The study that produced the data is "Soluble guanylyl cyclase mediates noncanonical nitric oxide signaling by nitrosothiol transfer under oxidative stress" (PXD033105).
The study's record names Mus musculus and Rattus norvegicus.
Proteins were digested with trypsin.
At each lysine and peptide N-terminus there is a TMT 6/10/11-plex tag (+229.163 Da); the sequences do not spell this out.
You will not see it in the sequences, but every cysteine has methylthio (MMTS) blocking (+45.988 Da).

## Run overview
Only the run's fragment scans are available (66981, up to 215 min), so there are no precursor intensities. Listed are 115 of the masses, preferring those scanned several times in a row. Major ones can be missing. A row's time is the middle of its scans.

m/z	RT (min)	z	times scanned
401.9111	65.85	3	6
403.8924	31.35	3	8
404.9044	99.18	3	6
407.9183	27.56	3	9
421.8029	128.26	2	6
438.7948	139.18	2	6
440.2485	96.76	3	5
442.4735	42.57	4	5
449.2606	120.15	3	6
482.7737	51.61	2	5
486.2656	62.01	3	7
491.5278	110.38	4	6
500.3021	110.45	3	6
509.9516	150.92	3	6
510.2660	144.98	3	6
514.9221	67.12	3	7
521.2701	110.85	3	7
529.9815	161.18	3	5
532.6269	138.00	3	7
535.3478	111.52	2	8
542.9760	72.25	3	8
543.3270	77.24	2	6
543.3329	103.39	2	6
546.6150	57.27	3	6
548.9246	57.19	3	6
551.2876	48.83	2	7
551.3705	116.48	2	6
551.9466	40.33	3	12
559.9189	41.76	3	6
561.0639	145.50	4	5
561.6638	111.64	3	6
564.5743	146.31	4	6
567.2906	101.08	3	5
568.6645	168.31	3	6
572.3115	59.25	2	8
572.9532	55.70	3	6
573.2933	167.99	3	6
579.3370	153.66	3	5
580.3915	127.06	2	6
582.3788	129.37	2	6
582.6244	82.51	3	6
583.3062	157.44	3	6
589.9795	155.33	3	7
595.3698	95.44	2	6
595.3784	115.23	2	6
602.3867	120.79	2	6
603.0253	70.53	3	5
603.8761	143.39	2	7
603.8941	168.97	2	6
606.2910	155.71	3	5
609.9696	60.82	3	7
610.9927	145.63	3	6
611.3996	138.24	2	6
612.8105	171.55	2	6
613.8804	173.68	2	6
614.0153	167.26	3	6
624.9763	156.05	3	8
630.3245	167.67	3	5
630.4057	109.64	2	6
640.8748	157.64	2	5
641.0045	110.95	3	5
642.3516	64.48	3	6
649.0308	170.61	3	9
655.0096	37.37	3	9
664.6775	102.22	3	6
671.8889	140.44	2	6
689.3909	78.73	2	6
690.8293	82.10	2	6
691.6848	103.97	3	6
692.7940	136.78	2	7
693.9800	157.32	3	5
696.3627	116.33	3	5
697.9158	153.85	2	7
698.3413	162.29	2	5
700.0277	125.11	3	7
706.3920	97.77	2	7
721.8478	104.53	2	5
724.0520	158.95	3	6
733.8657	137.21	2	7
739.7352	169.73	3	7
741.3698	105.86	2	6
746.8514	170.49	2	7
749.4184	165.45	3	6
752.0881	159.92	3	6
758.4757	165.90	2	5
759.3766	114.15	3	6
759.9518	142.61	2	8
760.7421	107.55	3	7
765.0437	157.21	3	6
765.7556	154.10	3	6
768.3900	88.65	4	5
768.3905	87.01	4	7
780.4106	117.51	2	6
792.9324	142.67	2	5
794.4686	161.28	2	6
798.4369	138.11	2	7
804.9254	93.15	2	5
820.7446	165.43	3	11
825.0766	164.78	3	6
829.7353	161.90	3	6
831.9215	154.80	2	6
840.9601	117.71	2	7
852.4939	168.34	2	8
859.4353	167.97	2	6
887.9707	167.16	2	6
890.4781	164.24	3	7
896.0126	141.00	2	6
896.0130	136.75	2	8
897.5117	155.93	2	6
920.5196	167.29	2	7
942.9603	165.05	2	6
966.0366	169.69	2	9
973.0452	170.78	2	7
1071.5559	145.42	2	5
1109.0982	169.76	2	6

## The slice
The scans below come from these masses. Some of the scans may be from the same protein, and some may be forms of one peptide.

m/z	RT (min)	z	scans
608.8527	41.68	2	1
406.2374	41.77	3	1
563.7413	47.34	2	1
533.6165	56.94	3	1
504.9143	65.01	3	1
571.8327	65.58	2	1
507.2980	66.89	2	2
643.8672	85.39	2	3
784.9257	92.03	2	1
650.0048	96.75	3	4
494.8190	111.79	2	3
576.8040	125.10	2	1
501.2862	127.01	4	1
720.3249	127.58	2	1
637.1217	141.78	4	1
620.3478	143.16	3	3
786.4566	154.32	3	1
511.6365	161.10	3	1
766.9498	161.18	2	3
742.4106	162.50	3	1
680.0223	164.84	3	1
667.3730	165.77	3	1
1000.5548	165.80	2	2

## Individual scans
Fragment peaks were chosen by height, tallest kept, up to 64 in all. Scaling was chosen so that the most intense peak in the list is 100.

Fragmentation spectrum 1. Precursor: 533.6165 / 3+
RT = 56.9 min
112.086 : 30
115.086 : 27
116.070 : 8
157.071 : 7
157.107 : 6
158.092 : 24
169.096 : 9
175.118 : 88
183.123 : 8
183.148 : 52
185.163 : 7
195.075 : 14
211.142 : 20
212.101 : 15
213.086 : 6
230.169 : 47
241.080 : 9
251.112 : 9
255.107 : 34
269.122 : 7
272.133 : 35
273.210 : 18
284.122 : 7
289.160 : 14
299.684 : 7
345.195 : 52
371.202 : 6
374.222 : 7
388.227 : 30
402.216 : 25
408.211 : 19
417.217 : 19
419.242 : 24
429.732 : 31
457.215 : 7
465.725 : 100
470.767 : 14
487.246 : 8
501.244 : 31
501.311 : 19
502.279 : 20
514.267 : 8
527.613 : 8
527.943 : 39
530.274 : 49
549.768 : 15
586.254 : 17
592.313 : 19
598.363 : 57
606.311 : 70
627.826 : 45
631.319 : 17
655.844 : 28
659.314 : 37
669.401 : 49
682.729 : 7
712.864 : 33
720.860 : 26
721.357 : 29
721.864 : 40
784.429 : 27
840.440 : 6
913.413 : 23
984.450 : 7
Best match: DGQERDAPIVNR
Chance of being right: 99%
Source protein: Fibronectin (Fn1, P04937, Rattus norvegicus)
Labelled peaks:
mz,ion
175.118,y(1)
289.160,y(2)
388.227,y(3)
501.311,y(4)
598.363,y(5)
299.684,y(5)++
669.401,y(6)
784.429,y(7)
470.767,y(8)++
627.826,y(11)++
345.195,b(1)
402.216,b(2)
530.274,b(3)
659.314,b(4)
408.211,b(5)++
465.725,b(6)++
501.244,b(7)++
549.768,b(8)++
606.311,b(9)++
655.844,b(10)++
712.864,b(11)++
157.107,y(1)-H2O
158.092,y(1)-NH3
272.133,y(2)-NH3
371.202,y(3)-NH3
913.413,b(6)-NH3
457.215,b(6)-NH3++
984.450,b(7)-NH3
374.222,a(2)
502.279,a(3)
631.319,a(4)
527.613,parent-H2O+++
527.943,parent-NH3+++
169.096,AP internal
183.148,PI-CO internal
211.142,PI internal
284.122,DAP internal
112.086,imm(R-NH3)
230.169,whole tag

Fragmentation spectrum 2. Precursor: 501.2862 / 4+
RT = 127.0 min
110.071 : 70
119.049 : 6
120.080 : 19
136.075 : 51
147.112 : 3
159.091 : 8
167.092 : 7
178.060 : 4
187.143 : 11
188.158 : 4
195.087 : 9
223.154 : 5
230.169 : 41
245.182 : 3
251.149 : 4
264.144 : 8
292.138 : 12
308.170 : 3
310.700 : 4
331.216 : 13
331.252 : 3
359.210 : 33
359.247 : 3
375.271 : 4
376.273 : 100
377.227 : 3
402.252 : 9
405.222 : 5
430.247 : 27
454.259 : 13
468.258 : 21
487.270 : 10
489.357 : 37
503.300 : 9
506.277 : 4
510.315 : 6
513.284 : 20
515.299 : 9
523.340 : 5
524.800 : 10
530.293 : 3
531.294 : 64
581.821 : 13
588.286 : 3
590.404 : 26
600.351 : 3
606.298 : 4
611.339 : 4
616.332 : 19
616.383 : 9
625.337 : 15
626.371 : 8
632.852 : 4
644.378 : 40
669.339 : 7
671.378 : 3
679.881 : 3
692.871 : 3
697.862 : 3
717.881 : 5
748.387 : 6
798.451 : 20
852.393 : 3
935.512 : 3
Best match: EATIPGHLNSYTIK
Chance of being right: 99%
Source protein: Fibronectin (Fn1, P04937, Rattus norvegicus)
Labelled peaks:
mz,ion
376.273,y(1)
489.357,y(2)
245.182,y(2)++
590.404,y(3)
679.881,y(10)++
359.210,b(1)
430.247,b(2)
531.294,b(3)
644.378,b(4)
798.451,b(6)
935.512,b(7)
468.258,b(7)++
524.800,b(8)++
581.821,b(9)++
625.337,b(10)++
359.247,y(1)-NH3
513.284,b(3)-H2O
626.371,b(4)-H2O
616.332,b(10)-H2O++
697.862,b(11)-H2O++
748.387,b(12)-H2O++
331.216,a(1)
402.252,a(2)
503.300,a(3)
616.383,a(4)
167.092,GH-CO internal
195.087,GH internal
223.154,HL-CO internal
251.149,HL internal
292.138,PGH internal
308.170,GHL internal
405.222,IPGH internal
606.298,PGHLNS internal
110.071,imm(H)
136.075,imm(Y)
230.169,whole tag

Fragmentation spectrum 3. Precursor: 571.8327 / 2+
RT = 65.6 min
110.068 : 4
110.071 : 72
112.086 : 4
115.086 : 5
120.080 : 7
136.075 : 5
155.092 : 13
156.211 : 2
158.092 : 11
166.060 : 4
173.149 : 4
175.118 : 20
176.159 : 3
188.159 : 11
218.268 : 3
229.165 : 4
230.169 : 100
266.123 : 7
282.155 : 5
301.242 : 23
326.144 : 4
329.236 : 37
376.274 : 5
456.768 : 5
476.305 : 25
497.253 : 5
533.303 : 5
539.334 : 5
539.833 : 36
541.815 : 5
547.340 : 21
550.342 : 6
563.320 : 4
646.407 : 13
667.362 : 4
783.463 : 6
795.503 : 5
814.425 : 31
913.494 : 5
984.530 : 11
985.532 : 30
Best match: VFAVHQGR
Chance of being right: 99%
Source protein: Fibronectin (Fn1, P04937, Rattus norvegicus)
Labelled peaks:
mz,ion
175.118,y(1)
497.253,y(4)
667.362,y(6)
814.425,y(7)
329.236,b(1)
476.305,b(2)
547.340,b(3)
646.407,b(4)
783.463,b(5)
158.092,y(1)-NH3
301.242,a(1)
563.320,parent-NH3++
266.123,HQ internal
110.071,imm(H)
112.086,imm(R-NH3)
120.080,imm(F)
230.169,whole tag

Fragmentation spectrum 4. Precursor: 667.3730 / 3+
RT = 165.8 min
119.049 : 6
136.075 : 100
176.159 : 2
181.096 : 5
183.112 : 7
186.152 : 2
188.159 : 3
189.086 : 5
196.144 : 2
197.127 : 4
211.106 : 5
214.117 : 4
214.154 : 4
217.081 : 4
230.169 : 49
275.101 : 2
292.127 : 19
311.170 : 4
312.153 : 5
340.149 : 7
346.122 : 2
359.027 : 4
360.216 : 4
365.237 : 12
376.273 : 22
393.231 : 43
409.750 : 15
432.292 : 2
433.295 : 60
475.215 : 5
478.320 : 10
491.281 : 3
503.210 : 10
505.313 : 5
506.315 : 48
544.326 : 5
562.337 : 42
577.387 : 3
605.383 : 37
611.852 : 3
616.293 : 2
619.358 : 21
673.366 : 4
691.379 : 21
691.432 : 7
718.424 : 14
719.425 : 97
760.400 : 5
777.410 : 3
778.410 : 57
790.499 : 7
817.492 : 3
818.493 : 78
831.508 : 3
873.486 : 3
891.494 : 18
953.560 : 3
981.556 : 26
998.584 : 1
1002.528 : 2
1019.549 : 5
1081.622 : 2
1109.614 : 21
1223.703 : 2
Best match: YIVNVYQISEEGK
Chance of being right: 99%
Source protein: Fibronectin (Fn1, P04937, Rattus norvegicus)
Labelled peaks:
mz,ion
376.273,y(1)
433.295,y(2)
562.337,y(3)
691.379,y(4)
778.410,y(5)
891.494,y(6)
1019.549,y(7)
393.231,b(1)
506.315,b(2)
605.383,b(3)
719.425,b(4)
818.493,b(5)
981.556,b(6)
1109.614,b(7)
544.326,y(3)-H2O
673.366,y(4)-H2O
760.400,y(5)-H2O
873.486,y(6)-H2O
1002.528,y(7)-NH3
365.237,a(1)
478.320,a(2)
577.387,a(3)
691.432,a(4)
790.499,a(5)
953.560,a(6)
1081.622,a(7)
189.086,SE-CO internal
214.117,VN internal
217.081,SE internal
292.127,YQ internal
346.122,SEE internal
136.075,imm(Y)
230.169,whole tag

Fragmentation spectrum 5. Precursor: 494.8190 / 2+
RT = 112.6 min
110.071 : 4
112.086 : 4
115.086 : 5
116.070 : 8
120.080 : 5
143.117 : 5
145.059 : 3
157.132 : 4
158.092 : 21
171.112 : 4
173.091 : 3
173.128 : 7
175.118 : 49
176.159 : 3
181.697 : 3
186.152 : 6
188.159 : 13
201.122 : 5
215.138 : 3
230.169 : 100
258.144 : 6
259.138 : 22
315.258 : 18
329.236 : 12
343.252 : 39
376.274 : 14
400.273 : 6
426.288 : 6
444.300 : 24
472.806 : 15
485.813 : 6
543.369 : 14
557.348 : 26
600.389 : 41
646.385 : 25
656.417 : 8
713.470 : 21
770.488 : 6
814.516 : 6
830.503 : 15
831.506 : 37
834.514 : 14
Best match: LTVGLTR
Chance of being right: 75%
Source protein: Fibronectin (Fn1, P04937, Rattus norvegicus), if the peptide is right
Labelled peaks:
mz,ion
175.118,y(1)
646.385,y(6)
343.252,b(1)
444.300,b(2)
543.369,b(3)
600.389,b(4)
713.470,b(5)
814.516,b(6)
158.092,y(1)-NH3
259.138,y(2)-NH3
426.288,b(2)-H2O
315.258,a(1)
485.813,parent-H2O++
143.117,GL-CO internal
171.112,GL internal
173.128,TV-CO internal
201.122,TV internal
215.138,LT internal
258.144,TVG internal
112.086,imm(R-NH3)
230.169,whole tag

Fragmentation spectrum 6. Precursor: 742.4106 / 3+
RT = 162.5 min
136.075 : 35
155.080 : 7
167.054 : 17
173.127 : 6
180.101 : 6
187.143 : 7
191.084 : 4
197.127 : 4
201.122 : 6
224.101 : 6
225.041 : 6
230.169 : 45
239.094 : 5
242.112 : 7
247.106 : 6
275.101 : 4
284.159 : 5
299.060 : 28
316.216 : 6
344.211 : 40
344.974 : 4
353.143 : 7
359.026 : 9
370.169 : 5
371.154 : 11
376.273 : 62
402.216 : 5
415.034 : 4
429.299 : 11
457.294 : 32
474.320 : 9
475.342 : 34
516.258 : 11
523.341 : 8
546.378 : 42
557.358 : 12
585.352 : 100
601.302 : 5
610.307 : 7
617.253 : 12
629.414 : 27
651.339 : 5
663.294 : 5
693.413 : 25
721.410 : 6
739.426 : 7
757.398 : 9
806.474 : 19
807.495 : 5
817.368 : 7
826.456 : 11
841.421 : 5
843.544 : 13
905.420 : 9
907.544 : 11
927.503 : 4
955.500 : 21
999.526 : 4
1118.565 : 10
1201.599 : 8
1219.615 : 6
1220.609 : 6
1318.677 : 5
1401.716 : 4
Best match: NLQPGSEYTVTLM[+15.9949]AVK
Chance of being right: 99%
Source protein: Fibronectin (Fn1, P04937, Rattus norvegicus)
Labelled peaks:
mz,ion
376.273,y(1)
475.342,y(2)
546.378,y(3)
693.413,y(4)
907.544,y(6)
344.211,b(1)
457.294,b(2)
585.352,b(3)
739.426,b(5)
826.456,b(6)
955.500,b(7)
1118.565,b(8)
1219.615,b(9)
1318.677,b(10)
629.414,y(4)-CH4SO
843.544,y(6)-CH4SO
721.410,b(5)-H2O
1201.599,b(9)-H2O
1401.716,b(11)-H2O
316.216,a(1)
429.299,a(2)
557.358,a(3)
927.503,a(7)
155.080,PG internal
173.127,TV-CO internal
201.122,TV internal
224.101,PGS-H2O internal
242.112,PGS internal
370.169,QPGS internal
371.154,PGSE internal
136.075,imm(Y)
230.169,whole tag
1220.609,b(9) isotope

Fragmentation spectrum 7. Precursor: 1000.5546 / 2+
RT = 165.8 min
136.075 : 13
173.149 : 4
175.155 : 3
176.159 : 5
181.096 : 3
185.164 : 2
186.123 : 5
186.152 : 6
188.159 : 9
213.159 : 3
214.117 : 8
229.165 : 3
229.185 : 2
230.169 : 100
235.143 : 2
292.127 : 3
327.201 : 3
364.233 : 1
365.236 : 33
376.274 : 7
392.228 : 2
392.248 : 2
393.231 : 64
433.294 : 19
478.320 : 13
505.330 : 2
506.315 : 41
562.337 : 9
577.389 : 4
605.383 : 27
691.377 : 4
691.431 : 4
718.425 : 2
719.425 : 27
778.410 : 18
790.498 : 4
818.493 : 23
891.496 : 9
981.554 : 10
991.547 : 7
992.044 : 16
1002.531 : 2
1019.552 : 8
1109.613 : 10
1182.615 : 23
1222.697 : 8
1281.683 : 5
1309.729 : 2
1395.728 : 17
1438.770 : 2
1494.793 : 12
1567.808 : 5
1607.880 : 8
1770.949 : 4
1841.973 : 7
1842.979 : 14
The same neutral mass as scan 4, in a different charge state and at about the same time. Recurring here: scan 4's b(7), y(1), y(2), y(3), y(4), y(5), y(6) and y(7).
Best match: YIVNVYQISEEGK
Chance of being right: 99%
Source protein: Fibronectin (Fn1, P04937, Rattus norvegicus)
Labelled peaks:
mz,ion
376.274,y(1)
433.294,y(2)
562.337,y(3)
691.377,y(4)
778.410,y(5)
891.496,y(6)
1019.552,y(7)
1182.615,y(8)
1281.683,y(9)
1395.728,y(10)
1494.793,y(11)
1607.880,y(12)
393.231,b(1)
506.315,b(2)
605.383,b(3)
719.425,b(4)
818.493,b(5)
981.554,b(6)
1109.613,b(7)
1222.697,b(8)
1309.729,b(9)
1438.770,b(10)
1567.808,b(11)
1002.531,y(7)-NH3
365.236,a(1)
478.320,a(2)
577.389,a(3)
691.431,a(4)
790.498,a(5)
991.547,parent-H2O++
992.044,parent-NH3++
185.164,IV-CO internal
186.123,VN-CO internal
213.159,IV internal
214.117,VN internal
292.127,YQ internal
327.201,IVN internal
136.075,imm(Y)
230.169,whole tag

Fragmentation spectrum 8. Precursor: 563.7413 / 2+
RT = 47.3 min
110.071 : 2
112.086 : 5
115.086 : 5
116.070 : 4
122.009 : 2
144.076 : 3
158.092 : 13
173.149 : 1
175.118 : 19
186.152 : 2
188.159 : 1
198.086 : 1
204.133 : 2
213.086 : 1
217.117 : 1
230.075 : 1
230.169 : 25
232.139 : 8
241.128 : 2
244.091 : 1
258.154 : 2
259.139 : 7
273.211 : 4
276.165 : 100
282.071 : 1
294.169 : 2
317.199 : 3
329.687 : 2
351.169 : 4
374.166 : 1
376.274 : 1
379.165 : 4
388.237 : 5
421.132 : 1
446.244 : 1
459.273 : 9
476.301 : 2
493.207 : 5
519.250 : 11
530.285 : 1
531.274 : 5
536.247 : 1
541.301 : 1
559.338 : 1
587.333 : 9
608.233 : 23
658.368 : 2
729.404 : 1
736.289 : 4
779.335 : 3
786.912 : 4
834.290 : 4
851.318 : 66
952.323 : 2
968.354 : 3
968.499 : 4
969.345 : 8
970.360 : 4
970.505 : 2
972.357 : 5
Best match: CNDQDTR
Chance of being right: 99%
Source protein: Fibronectin (Fn1, P04937, Rattus norvegicus)
Labelled peaks:
mz,ion
175.118,y(1)
276.165,y(2)
519.250,y(4)
379.165,b(1)
493.207,b(2)
608.233,b(3)
736.289,b(4)
851.318,b(5)
158.092,y(1)-NH3
258.154,y(2)-H2O
259.139,y(2)-NH3
374.166,y(3)-NH3
834.290,b(5)-NH3
351.169,a(1)
230.075,ND internal
244.091,DQ internal
112.086,imm(R-NH3)
230.169,whole tag

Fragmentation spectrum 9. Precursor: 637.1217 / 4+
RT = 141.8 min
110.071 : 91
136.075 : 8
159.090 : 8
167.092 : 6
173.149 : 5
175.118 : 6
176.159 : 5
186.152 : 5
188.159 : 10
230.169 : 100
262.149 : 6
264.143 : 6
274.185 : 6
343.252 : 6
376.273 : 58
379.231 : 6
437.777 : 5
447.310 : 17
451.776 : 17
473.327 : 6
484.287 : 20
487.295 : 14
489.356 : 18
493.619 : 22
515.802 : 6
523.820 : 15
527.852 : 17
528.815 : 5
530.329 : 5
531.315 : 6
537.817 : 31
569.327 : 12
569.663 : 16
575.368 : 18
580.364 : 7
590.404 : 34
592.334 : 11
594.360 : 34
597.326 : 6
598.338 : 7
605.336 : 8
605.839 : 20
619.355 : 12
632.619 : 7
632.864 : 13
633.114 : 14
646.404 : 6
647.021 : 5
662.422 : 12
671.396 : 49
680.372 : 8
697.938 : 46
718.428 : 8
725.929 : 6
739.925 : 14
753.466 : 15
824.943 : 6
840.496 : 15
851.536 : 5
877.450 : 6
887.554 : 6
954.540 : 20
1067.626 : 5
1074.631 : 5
Relative to scan 2, the neutral mass is about 543.34 Da heavier. The peaks in common include that scan's y(1), y(2) and y(3). Shifted by that mass, divided by the ion's charge: that scan's b(3) to 1074.631 (b(5) here), b(7)++ to 739.925 (b(9)++ here).
Best match: WKEATIPGHLNSYTIK
Chance of being right: 99%
Source protein: Fibronectin (Fn1, P04937, Rattus norvegicus)
Labelled peaks:
mz,ion
376.273,y(1)
489.356,y(2)
590.404,y(3)
753.466,y(4)
840.496,y(5)
954.540,y(6)
1067.626,y(7)
451.776,b(3)++
487.295,b(4)++
1074.631,b(5)
537.817,b(5)++
594.360,b(6)++
671.396,b(8)++
739.925,b(9)++
493.619,b(9)+++
531.315,b(10)+++
569.327,b(11)+++
598.338,b(12)+++
528.815,b(5)-H2O++
632.619,parent-H2O++++
632.864,parent-NH3++++
110.071,imm(H)
136.075,imm(Y)
159.090,imm(W)
230.169,whole tag
569.663,b(11)+++ isotope
633.114,parent-NH3++++ isotope

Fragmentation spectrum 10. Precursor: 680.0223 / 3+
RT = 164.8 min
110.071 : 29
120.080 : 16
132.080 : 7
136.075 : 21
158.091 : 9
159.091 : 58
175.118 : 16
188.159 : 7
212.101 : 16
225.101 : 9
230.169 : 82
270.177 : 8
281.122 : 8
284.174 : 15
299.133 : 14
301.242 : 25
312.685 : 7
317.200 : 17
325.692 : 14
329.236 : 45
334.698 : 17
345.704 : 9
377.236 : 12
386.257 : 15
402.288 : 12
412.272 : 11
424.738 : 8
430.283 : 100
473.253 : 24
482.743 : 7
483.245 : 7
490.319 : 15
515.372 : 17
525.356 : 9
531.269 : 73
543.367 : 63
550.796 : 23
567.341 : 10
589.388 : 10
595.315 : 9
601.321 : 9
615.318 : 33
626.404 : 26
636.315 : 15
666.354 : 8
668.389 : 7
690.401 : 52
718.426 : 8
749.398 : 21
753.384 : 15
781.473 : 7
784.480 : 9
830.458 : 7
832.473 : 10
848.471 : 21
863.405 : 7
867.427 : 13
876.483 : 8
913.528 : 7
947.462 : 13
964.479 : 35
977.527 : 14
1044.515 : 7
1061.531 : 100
Best match: VTIM[+15.9949]WTPPNSAVTGYR
Chance of being right: 99%
Source protein: Fibronectin (Fn1, P04937, Rattus norvegicus)
Labelled peaks:
mz,ion
175.118,y(1)
595.315,y(5)
666.354,y(6)
753.384,y(7)
867.427,y(8)
964.479,y(9)
482.743,y(9)++
1061.531,y(10)
531.269,y(10)++
329.236,b(1)
430.283,b(2)
543.367,b(3)
690.401,b(4)
876.483,b(5)
977.527,b(6)
158.091,y(1)-NH3
412.272,b(2)-H2O
525.356,b(3)-H2O
626.404,b(4)-CH4SO
913.528,b(6)-CH4SO
301.242,a(1)
402.288,a(2)
515.372,a(3)
212.101,PN internal
281.122,PNS-H2O internal
299.133,PNS internal
136.075,imm(Y)
159.091,imm(W)
230.169,whole tag
483.245,y(9)++ isotope

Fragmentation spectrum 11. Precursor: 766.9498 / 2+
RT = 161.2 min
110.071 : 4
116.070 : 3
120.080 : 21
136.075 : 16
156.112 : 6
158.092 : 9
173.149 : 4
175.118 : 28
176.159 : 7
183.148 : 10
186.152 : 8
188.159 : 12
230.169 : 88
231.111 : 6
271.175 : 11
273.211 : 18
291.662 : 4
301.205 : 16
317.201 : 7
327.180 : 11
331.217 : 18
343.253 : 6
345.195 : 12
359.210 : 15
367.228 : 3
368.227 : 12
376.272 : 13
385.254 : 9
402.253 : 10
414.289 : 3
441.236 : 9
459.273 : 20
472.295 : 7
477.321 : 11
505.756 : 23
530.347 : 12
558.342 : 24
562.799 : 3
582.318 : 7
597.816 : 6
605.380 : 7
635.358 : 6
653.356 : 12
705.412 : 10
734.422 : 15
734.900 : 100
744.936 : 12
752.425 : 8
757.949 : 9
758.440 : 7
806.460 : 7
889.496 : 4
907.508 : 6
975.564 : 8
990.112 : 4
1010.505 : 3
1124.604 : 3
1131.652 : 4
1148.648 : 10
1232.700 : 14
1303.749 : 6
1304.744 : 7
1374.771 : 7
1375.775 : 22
Best match: ATGVFTTLQPLR
Chance of being right: 99%
Source protein: Fibronectin (Fn1, P04937, Rattus norvegicus)
Labelled peaks:
mz,ion
175.118,y(1)
385.254,y(3)
975.564,y(8)
1131.652,y(10)
1232.700,y(11)
301.205,b(1)
402.253,b(2)
459.273,b(3)
558.342,b(4)
705.412,b(5)
806.460,b(6)
907.508,b(7)
1148.648,b(9)
158.092,y(1)-NH3
271.175,y(2)-NH3
368.227,y(3)-NH3
889.496,b(7)-H2O
273.211,a(1)
530.347,a(4)
757.949,parent-H2O++
758.440,parent-NH3++
120.080,imm(F)
230.169,whole tag

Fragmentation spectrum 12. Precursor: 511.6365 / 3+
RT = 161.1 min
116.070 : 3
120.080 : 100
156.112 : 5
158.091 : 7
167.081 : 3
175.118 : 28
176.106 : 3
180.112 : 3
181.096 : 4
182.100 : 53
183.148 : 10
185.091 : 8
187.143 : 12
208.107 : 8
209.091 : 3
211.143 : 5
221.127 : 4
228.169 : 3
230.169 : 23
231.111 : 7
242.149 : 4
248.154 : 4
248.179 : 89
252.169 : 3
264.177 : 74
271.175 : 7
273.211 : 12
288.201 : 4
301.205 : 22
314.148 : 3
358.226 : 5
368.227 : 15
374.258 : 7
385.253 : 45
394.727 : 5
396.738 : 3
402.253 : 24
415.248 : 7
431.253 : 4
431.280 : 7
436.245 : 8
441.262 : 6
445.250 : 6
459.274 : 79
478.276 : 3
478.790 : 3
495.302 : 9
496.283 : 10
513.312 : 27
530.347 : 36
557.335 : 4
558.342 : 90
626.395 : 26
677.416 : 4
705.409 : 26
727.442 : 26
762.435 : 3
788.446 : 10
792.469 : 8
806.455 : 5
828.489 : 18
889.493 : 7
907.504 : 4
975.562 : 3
The same neutral mass as scan 11, in a different charge state and at about the same time. Shared peaks include that scan's b(3), b(4), b(5), b(6), b(7), y(1), y(3) and y(8).
Best match: ATGVFTTLQPLR
Chance of being right: 99%
Source protein: Fibronectin (Fn1, P04937, Rattus norvegicus)
Labelled peaks:
mz,ion
175.118,y(1)
288.201,y(2)
385.253,y(3)
513.312,y(4)
626.395,y(5)
727.442,y(6)
828.489,y(7)
975.562,y(8)
301.205,b(1)
402.253,b(2)
459.274,b(3)
558.342,b(4)
705.409,b(5)
806.455,b(6)
907.504,b(7)
158.091,y(1)-NH3
271.175,y(2)-NH3
368.227,y(3)-NH3
495.302,y(4)-H2O
496.283,y(4)-NH3
441.262,b(3)-H2O
788.446,b(6)-H2O
889.493,b(7)-H2O
273.211,a(1)
374.258,a(2)
431.280,a(3)
530.347,a(4)
677.416,a(5)
183.148,PL-CO internal
211.143,PL internal
242.149,LQ internal
120.080,imm(F)
230.169,whole tag

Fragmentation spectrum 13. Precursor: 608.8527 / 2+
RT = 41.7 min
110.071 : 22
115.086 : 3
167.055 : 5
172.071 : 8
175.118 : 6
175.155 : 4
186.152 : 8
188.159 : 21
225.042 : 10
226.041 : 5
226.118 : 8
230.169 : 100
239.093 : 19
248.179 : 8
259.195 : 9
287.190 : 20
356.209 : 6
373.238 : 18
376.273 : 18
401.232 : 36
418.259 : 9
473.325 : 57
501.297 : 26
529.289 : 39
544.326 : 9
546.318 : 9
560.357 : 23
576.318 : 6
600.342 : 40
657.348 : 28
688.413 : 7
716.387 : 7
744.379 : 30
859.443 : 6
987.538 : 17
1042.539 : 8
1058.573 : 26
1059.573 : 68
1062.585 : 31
Best match: GNQQSPK
Chance of being right: 99%
Source protein: Fibronectin (Fn1, P04937, Rattus norvegicus)
Labelled peaks:
mz,ion
376.273,y(1)
473.325,y(2)
560.357,y(3)
688.413,y(4)
287.190,b(1)
401.232,b(2)
529.289,b(3)
657.348,b(4)
744.379,b(5)
259.195,a(1)
373.238,a(2)
501.297,a(3)
716.387,a(5)
600.342,parent-NH3++
230.169,whole tag

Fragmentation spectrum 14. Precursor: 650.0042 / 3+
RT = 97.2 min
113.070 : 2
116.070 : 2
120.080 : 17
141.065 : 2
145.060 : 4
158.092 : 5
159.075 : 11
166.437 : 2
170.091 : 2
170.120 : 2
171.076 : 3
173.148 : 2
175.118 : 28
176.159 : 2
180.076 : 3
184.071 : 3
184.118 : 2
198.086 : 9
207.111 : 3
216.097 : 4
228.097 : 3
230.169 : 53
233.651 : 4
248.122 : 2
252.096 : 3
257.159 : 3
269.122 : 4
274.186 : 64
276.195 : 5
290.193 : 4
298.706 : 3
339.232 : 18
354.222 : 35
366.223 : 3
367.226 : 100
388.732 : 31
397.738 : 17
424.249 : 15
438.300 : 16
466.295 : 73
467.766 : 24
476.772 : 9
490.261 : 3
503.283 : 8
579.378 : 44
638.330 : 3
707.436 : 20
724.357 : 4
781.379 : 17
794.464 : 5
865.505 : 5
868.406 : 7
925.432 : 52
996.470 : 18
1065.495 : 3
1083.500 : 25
Best match: HVLQSASAGSGSFTDVR
Chance of being right: 99%
Source protein: Fibronectin (Fn1, P04937, Rattus norvegicus)
Labelled peaks:
mz,ion
175.118,y(1)
274.186,y(2)
490.261,y(4)
724.357,y(6)
781.379,y(7)
868.406,y(8)
925.432,y(9)
996.470,y(10)
1083.500,y(11)
367.226,b(1)
184.118,b(1)++
466.295,b(2)
233.651,b(2)++
579.378,b(3)
290.193,b(3)++
707.436,b(4)
354.222,b(4)++
794.464,b(5)
397.738,b(5)++
865.505,b(6)
476.772,b(7)++
158.092,y(1)-NH3
257.159,y(2)-NH3
1065.495,y(11)-H2O
388.732,b(5)-H2O++
424.249,b(6)-H2O++
467.766,b(7)-H2O++
503.283,b(8)-H2O++
339.232,a(1)
438.300,a(2)
141.065,SA-H2O internal
145.060,GS internal
159.075,SA internal
198.086,QS-H2O internal
216.097,QS internal
120.080,imm(F)
230.169,whole tag

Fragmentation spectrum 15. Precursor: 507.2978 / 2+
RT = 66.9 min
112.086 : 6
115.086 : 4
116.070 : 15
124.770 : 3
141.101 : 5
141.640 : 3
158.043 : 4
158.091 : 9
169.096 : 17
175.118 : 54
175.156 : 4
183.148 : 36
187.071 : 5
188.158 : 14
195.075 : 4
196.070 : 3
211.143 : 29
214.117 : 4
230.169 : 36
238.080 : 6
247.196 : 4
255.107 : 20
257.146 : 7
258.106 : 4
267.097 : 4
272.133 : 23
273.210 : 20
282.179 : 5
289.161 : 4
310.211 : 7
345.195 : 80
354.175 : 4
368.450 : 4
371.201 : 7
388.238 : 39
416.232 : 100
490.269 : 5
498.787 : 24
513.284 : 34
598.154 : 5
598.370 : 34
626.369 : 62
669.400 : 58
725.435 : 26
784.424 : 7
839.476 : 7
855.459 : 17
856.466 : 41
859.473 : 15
Compared with scan 1, this peptide measures about 585.25 Da lighter. Shared peaks include scan 1's b(1), y(1), y(2) and y(6).
Best match: DAPIVNR
Chance of being right: 99%
Source protein: Fibronectin (Fn1, P04937, Rattus norvegicus)
Labelled peaks:
mz,ion
175.118,y(1)
289.161,y(2)
669.400,y(6)
345.195,b(1)
416.232,b(2)
513.284,b(3)
626.369,b(4)
725.435,b(5)
839.476,b(6)
158.091,y(1)-NH3
272.133,y(2)-NH3
371.201,y(3)-NH3
388.238,a(2)
598.370,a(4)
498.787,parent-NH3++
141.101,AP-CO internal
169.096,AP internal
183.148,PI-CO internal
211.143,PI internal
214.117,VN internal
282.179,API internal
310.211,PIV internal
112.086,imm(R-NH3)
230.169,whole tag

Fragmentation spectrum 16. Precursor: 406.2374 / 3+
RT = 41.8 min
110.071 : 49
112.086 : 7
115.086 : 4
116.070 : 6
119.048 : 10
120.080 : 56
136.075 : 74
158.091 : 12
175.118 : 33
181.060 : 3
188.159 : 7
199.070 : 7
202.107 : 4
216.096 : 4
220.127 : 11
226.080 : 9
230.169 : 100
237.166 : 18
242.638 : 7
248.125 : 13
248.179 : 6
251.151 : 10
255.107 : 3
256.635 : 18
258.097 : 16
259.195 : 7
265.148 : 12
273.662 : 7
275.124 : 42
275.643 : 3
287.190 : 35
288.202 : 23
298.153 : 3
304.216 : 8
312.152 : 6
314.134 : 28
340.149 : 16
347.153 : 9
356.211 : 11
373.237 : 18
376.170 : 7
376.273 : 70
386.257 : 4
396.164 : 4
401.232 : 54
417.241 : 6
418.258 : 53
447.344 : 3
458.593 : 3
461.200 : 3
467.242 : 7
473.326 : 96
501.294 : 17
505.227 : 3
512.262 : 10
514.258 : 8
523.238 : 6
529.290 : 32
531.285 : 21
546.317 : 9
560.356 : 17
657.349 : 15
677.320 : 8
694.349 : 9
The same neutral mass as scan 13, at another charge and at about the same time. Shared peaks include scan 13's b(1), b(2), b(3), b(4), y(1), y(2) and y(3).
Best match: GNQQSPK
Chance of being right: 98%
Source protein: Fibronectin (Fn1, P04937, Rattus norvegicus)
Labelled peaks:
mz,ion
376.273,y(1)
473.326,y(2)
237.166,y(2)++
560.356,y(3)
287.190,b(1)
401.232,b(2)
529.290,b(3)
657.349,b(4)
512.262,b(3)-NH3
259.195,a(1)
373.237,a(2)
501.294,a(3)
230.169,whole tag

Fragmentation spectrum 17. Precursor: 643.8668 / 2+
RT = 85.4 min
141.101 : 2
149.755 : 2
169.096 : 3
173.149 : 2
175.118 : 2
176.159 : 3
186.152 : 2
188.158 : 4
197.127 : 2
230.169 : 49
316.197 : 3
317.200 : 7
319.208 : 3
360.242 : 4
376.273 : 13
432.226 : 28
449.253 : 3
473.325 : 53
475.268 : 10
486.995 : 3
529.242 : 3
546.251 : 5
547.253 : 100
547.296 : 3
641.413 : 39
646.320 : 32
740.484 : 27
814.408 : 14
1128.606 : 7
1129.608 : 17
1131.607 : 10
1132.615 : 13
Best match: SDDVPAPK
Chance of being right: 99%
Source protein: Fibronectin (Fn1, P04937, Rattus norvegicus)
Labelled peaks:
mz,ion
376.273,y(1)
473.325,y(2)
641.413,y(4)
740.484,y(5)
317.200,b(1)
432.226,b(2)
547.253,b(3)
646.320,b(4)
814.408,b(6)
529.242,b(3)-H2O
141.101,PA-CO internal
169.096,PA internal
197.127,VP internal
230.169,whole tag

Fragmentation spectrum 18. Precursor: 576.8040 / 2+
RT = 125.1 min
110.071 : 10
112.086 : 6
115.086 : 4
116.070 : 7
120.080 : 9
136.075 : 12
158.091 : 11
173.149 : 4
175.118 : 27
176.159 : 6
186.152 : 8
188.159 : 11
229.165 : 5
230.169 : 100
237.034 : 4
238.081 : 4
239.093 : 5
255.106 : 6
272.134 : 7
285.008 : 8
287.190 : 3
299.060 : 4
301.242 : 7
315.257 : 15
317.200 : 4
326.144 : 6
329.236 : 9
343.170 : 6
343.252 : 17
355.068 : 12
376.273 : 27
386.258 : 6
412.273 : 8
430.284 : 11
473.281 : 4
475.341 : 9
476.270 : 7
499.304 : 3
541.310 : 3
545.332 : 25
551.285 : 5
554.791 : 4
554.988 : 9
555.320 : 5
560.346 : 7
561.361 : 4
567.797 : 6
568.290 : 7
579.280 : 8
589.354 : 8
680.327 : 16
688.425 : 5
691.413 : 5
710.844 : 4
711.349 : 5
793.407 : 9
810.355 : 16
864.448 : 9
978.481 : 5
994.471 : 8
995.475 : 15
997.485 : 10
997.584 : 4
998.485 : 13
Best match: ISCTIANR
Chance of being right: 99%
Source protein: Fibronectin (Fn1, P04937, Rattus norvegicus)
Labelled peaks:
mz,ion
175.118,y(1)
473.281,y(4)
810.355,y(7)
343.252,b(1)
430.284,b(2)
579.280,b(3)
680.327,b(4)
793.407,b(5)
864.448,b(6)
978.481,b(7)
158.091,y(1)-NH3
272.134,y(2)-NH3
343.170,y(3)-NH3
412.273,b(2)-H2O
315.257,a(1)
551.285,a(3)
567.797,parent-H2O++
568.290,parent-NH3++
112.086,imm(R-NH3)
230.169,whole tag

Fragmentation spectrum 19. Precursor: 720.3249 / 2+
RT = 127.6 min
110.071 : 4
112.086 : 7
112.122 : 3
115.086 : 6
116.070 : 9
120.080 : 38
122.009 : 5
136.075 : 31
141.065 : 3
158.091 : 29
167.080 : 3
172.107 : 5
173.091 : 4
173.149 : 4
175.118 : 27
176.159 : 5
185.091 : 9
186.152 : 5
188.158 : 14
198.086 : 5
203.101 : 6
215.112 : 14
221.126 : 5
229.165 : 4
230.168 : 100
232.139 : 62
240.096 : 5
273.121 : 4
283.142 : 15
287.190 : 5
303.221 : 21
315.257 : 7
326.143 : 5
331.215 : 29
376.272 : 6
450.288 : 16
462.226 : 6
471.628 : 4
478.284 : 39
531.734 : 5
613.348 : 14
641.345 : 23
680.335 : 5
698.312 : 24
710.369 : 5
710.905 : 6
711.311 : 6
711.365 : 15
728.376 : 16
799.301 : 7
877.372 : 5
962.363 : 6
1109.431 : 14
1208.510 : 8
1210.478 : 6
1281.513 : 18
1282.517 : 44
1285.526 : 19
Best match: TFYSCTTEGR
Chance of being right: 99%
Source protein: Fibronectin (Fn1, P04937, Rattus norvegicus)
Labelled peaks:
mz,ion
175.118,y(1)
232.139,y(2)
462.226,y(4)
799.301,y(7)
962.363,y(8)
1109.431,y(9)
331.215,b(1)
478.284,b(2)
641.345,b(3)
728.376,b(4)
877.372,b(5)
1208.510,b(8)
158.091,y(1)-NH3
215.112,y(2)-NH3
710.369,b(4)-H2O
303.221,a(1)
450.288,a(2)
613.348,a(3)
711.311,parent-H2O++
185.091,TT-H2O internal
203.101,TT internal
112.086,imm(R-NH3)
120.080,imm(F)
136.075,imm(Y)
230.168,whole tag

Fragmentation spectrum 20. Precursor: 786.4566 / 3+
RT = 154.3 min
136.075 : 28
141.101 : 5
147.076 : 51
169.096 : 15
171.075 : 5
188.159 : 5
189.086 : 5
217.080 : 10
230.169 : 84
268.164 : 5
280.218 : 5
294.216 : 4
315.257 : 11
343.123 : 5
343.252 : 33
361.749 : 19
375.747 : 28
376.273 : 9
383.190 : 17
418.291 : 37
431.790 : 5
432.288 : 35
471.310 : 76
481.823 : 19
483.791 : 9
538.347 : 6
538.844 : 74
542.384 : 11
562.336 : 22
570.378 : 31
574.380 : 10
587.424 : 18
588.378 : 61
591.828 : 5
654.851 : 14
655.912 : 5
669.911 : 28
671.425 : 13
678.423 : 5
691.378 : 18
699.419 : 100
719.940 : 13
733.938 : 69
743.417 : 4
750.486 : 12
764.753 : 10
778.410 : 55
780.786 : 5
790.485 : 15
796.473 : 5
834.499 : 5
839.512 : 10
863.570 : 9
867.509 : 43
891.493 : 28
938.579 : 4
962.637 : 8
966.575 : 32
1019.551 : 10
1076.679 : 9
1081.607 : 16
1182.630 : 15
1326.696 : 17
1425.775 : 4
Compared with scan 4, the neutral mass is about 357.25 Da heavier. Shared peaks include scan 4's y(1), y(3), y(4), y(5), y(6) and y(7). Shifted by that mass: that scan's b(1) to 750.486 (b(2) here), b(2) to 863.570 (b(3) here), b(3) to 962.637 (b(4) here), b(4) to 1076.679 (b(5) here).
Best match: KYIVNVYQISEEGK
Chance of being right: 99%
Source protein: Fibronectin (Fn1, P04937, Rattus norvegicus)
Labelled peaks:
mz,ion
376.273,y(1)
562.336,y(3)
691.378,y(4)
778.410,y(5)
891.493,y(6)
1019.551,y(7)
587.424,b(1)
294.216,b(1)++
750.486,b(2)
375.747,b(2)++
863.570,b(3)
432.288,b(3)++
962.637,b(4)
481.823,b(4)++
1076.679,b(5)
538.844,b(5)++
588.378,b(6)++
669.911,b(7)++
733.938,b(8)++
790.485,b(9)++
780.786,parent-NH3+++
189.086,SE-CO internal
217.080,SE internal
136.075,imm(Y)
230.169,whole tag

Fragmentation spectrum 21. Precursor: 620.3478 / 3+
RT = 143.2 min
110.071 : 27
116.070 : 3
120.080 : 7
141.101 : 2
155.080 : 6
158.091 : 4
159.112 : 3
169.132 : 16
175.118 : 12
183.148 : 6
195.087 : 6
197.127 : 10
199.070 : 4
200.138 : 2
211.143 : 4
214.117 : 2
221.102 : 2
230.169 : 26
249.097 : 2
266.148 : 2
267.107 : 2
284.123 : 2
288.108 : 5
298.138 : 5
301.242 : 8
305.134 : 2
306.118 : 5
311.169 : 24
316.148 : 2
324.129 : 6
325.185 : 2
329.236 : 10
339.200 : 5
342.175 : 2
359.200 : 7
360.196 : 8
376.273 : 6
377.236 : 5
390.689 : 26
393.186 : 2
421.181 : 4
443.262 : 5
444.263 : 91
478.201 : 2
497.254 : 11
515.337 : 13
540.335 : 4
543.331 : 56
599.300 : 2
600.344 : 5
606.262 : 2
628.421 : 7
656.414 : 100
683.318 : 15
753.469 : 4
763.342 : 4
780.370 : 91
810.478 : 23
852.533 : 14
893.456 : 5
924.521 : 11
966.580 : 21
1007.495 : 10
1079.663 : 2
Best match: VDVLPVNLPGEHGQR
Chance of being right: 99%
Source protein: Fibronectin (Fn1, P04937, Rattus norvegicus)
Labelled peaks:
mz,ion
175.118,y(1)
360.196,y(3)
497.254,y(4)
683.318,y(6)
780.370,y(7)
390.689,y(7)++
893.456,y(8)
1007.495,y(9)
329.236,b(1)
444.263,b(2)
543.331,b(3)
656.414,b(4)
753.469,b(5)
852.533,b(6)
966.580,b(7)
1079.663,b(8)
158.091,y(1)-NH3
763.342,y(7)-NH3
301.242,a(1)
515.337,a(3)
628.421,a(4)
155.080,PG internal
169.132,PV-CO internal
183.148,LP-CO internal
195.087,HG internal
197.127,PV internal
211.143,LP internal
214.117,VN internal
249.097,EH-H2O internal
267.107,EH internal
284.123,PGE internal
306.118,GEH-H2O internal
311.169,PVN internal
324.129,GEH internal
325.185,NLP internal
421.181,PGEH internal
478.201,PGEHG internal
606.262,PGEHGQ internal
110.071,imm(H)
230.169,whole tag

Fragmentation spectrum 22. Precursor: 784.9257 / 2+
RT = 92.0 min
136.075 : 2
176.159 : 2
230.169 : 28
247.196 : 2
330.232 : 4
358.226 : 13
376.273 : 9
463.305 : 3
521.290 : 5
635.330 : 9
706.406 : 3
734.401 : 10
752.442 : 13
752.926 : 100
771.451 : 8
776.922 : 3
Best match: QYNVGPM[+15.9949]ASK
Chance of being right: 99%
Source protein: Fibronectin (Fn1, P04937, Rattus norvegicus)
Labelled peaks:
mz,ion
376.273,y(1)
463.305,y(2)
358.226,b(1)
521.290,b(2)
635.330,b(3)
734.401,b(4)
771.451,y(6)-CH4SO
330.232,a(1)
706.406,a(4)
752.926,parent-CH4SO++
136.075,imm(Y)
230.169,whole tag

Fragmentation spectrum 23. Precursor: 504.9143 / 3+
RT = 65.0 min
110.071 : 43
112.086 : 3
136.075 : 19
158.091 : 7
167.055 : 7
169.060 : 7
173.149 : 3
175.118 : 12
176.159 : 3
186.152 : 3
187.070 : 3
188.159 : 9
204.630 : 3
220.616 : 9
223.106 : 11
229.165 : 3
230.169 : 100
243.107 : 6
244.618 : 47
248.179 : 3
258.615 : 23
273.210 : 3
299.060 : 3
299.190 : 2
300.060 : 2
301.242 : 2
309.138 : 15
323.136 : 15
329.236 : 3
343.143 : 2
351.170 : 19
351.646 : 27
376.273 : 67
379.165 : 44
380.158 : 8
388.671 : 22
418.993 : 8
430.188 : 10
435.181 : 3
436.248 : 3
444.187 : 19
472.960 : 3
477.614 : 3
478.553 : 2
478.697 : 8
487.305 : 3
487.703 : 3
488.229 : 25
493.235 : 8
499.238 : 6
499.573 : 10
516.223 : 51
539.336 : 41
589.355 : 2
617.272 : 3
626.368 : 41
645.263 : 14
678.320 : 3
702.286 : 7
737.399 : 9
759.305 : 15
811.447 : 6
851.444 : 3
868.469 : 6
Best match: CHEGGQSYK
Chance of being right: 99%
Source protein: Fibronectin (Fn1, P04937, Rattus norvegicus)
Labelled peaks:
mz,ion
376.273,y(1)
539.336,y(2)
626.368,y(3)
811.447,y(5)
868.469,y(6)
379.165,b(1)
516.223,b(2)
258.615,b(2)++
645.263,b(3)
323.136,b(3)++
702.286,b(4)
351.646,b(4)++
759.305,b(5)
380.158,b(5)++
444.187,b(6)++
487.703,b(7)++
737.399,y(4)-NH3
851.444,y(6)-NH3
435.181,b(6)-H2O++
478.697,b(7)-H2O++
351.170,a(1)
488.229,a(2)
617.272,a(3)
499.238,parent-NH3+++
169.060,EG-H2O internal
187.070,EG internal
243.107,GGQ internal
110.071,imm(H)
136.075,imm(Y)
230.169,whole tag
499.573,parent-NH3+++ isotope

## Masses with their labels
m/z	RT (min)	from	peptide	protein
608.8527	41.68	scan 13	GNQQSPK	Fn1
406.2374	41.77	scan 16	GNQQSPK	Fn1
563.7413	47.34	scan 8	CNDQDTR	Fn1
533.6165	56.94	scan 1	DGQERDAPIVNR	Fn1
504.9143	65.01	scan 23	CHEGGQSYK	Fn1
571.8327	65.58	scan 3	VFAVHQGR	Fn1
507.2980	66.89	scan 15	DAPIVNR	Fn1
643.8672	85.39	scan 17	SDDVPAPK	Fn1
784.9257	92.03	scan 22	QYNVGPM[+15.9949]ASK	Fn1
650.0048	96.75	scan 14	HVLQSASAGSGSFTDVR	Fn1
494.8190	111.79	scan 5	LTVGLTR (uncertain)	Fn1, if the peptide is right
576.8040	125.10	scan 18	ISCTIANR	Fn1
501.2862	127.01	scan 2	EATIPGHLNSYTIK	Fn1
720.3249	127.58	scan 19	TFYSCTTEGR	Fn1
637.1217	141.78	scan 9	WKEATIPGHLNSYTIK	Fn1
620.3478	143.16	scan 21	VDVLPVNLPGEHGQR	Fn1
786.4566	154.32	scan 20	KYIVNVYQISEEGK	Fn1
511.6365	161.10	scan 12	ATGVFTTLQPLR	Fn1
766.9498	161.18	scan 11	ATGVFTTLQPLR	Fn1
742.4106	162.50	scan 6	NLQPGSEYTVTLM[+15.9949]AVK	Fn1
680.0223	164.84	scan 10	VTIM[+15.9949]WTPPNSAVTGYR	Fn1
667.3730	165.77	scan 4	YIVNVYQISEEGK	Fn1
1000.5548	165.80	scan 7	YIVNVYQISEEGK	Fn1

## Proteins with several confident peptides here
- Scans 1, 2, 3, 4, 6, 7, 8, 9, 10, 11, 12, 13, 14, 15, 16, 17, 18, 19, 20, 21, 22 and 23: 19 peptides of Fibronectin (Fn1, P04937, Rattus norvegicus). These scans cover residues 134-150, 232-238, 274-290, 370-379, 654-669, 784-797, 903-910, 922-952, 976-983, 1040-1049, 1054-1088 and 1157-1168 of its 2477 residues. Scan 5 may belong here too.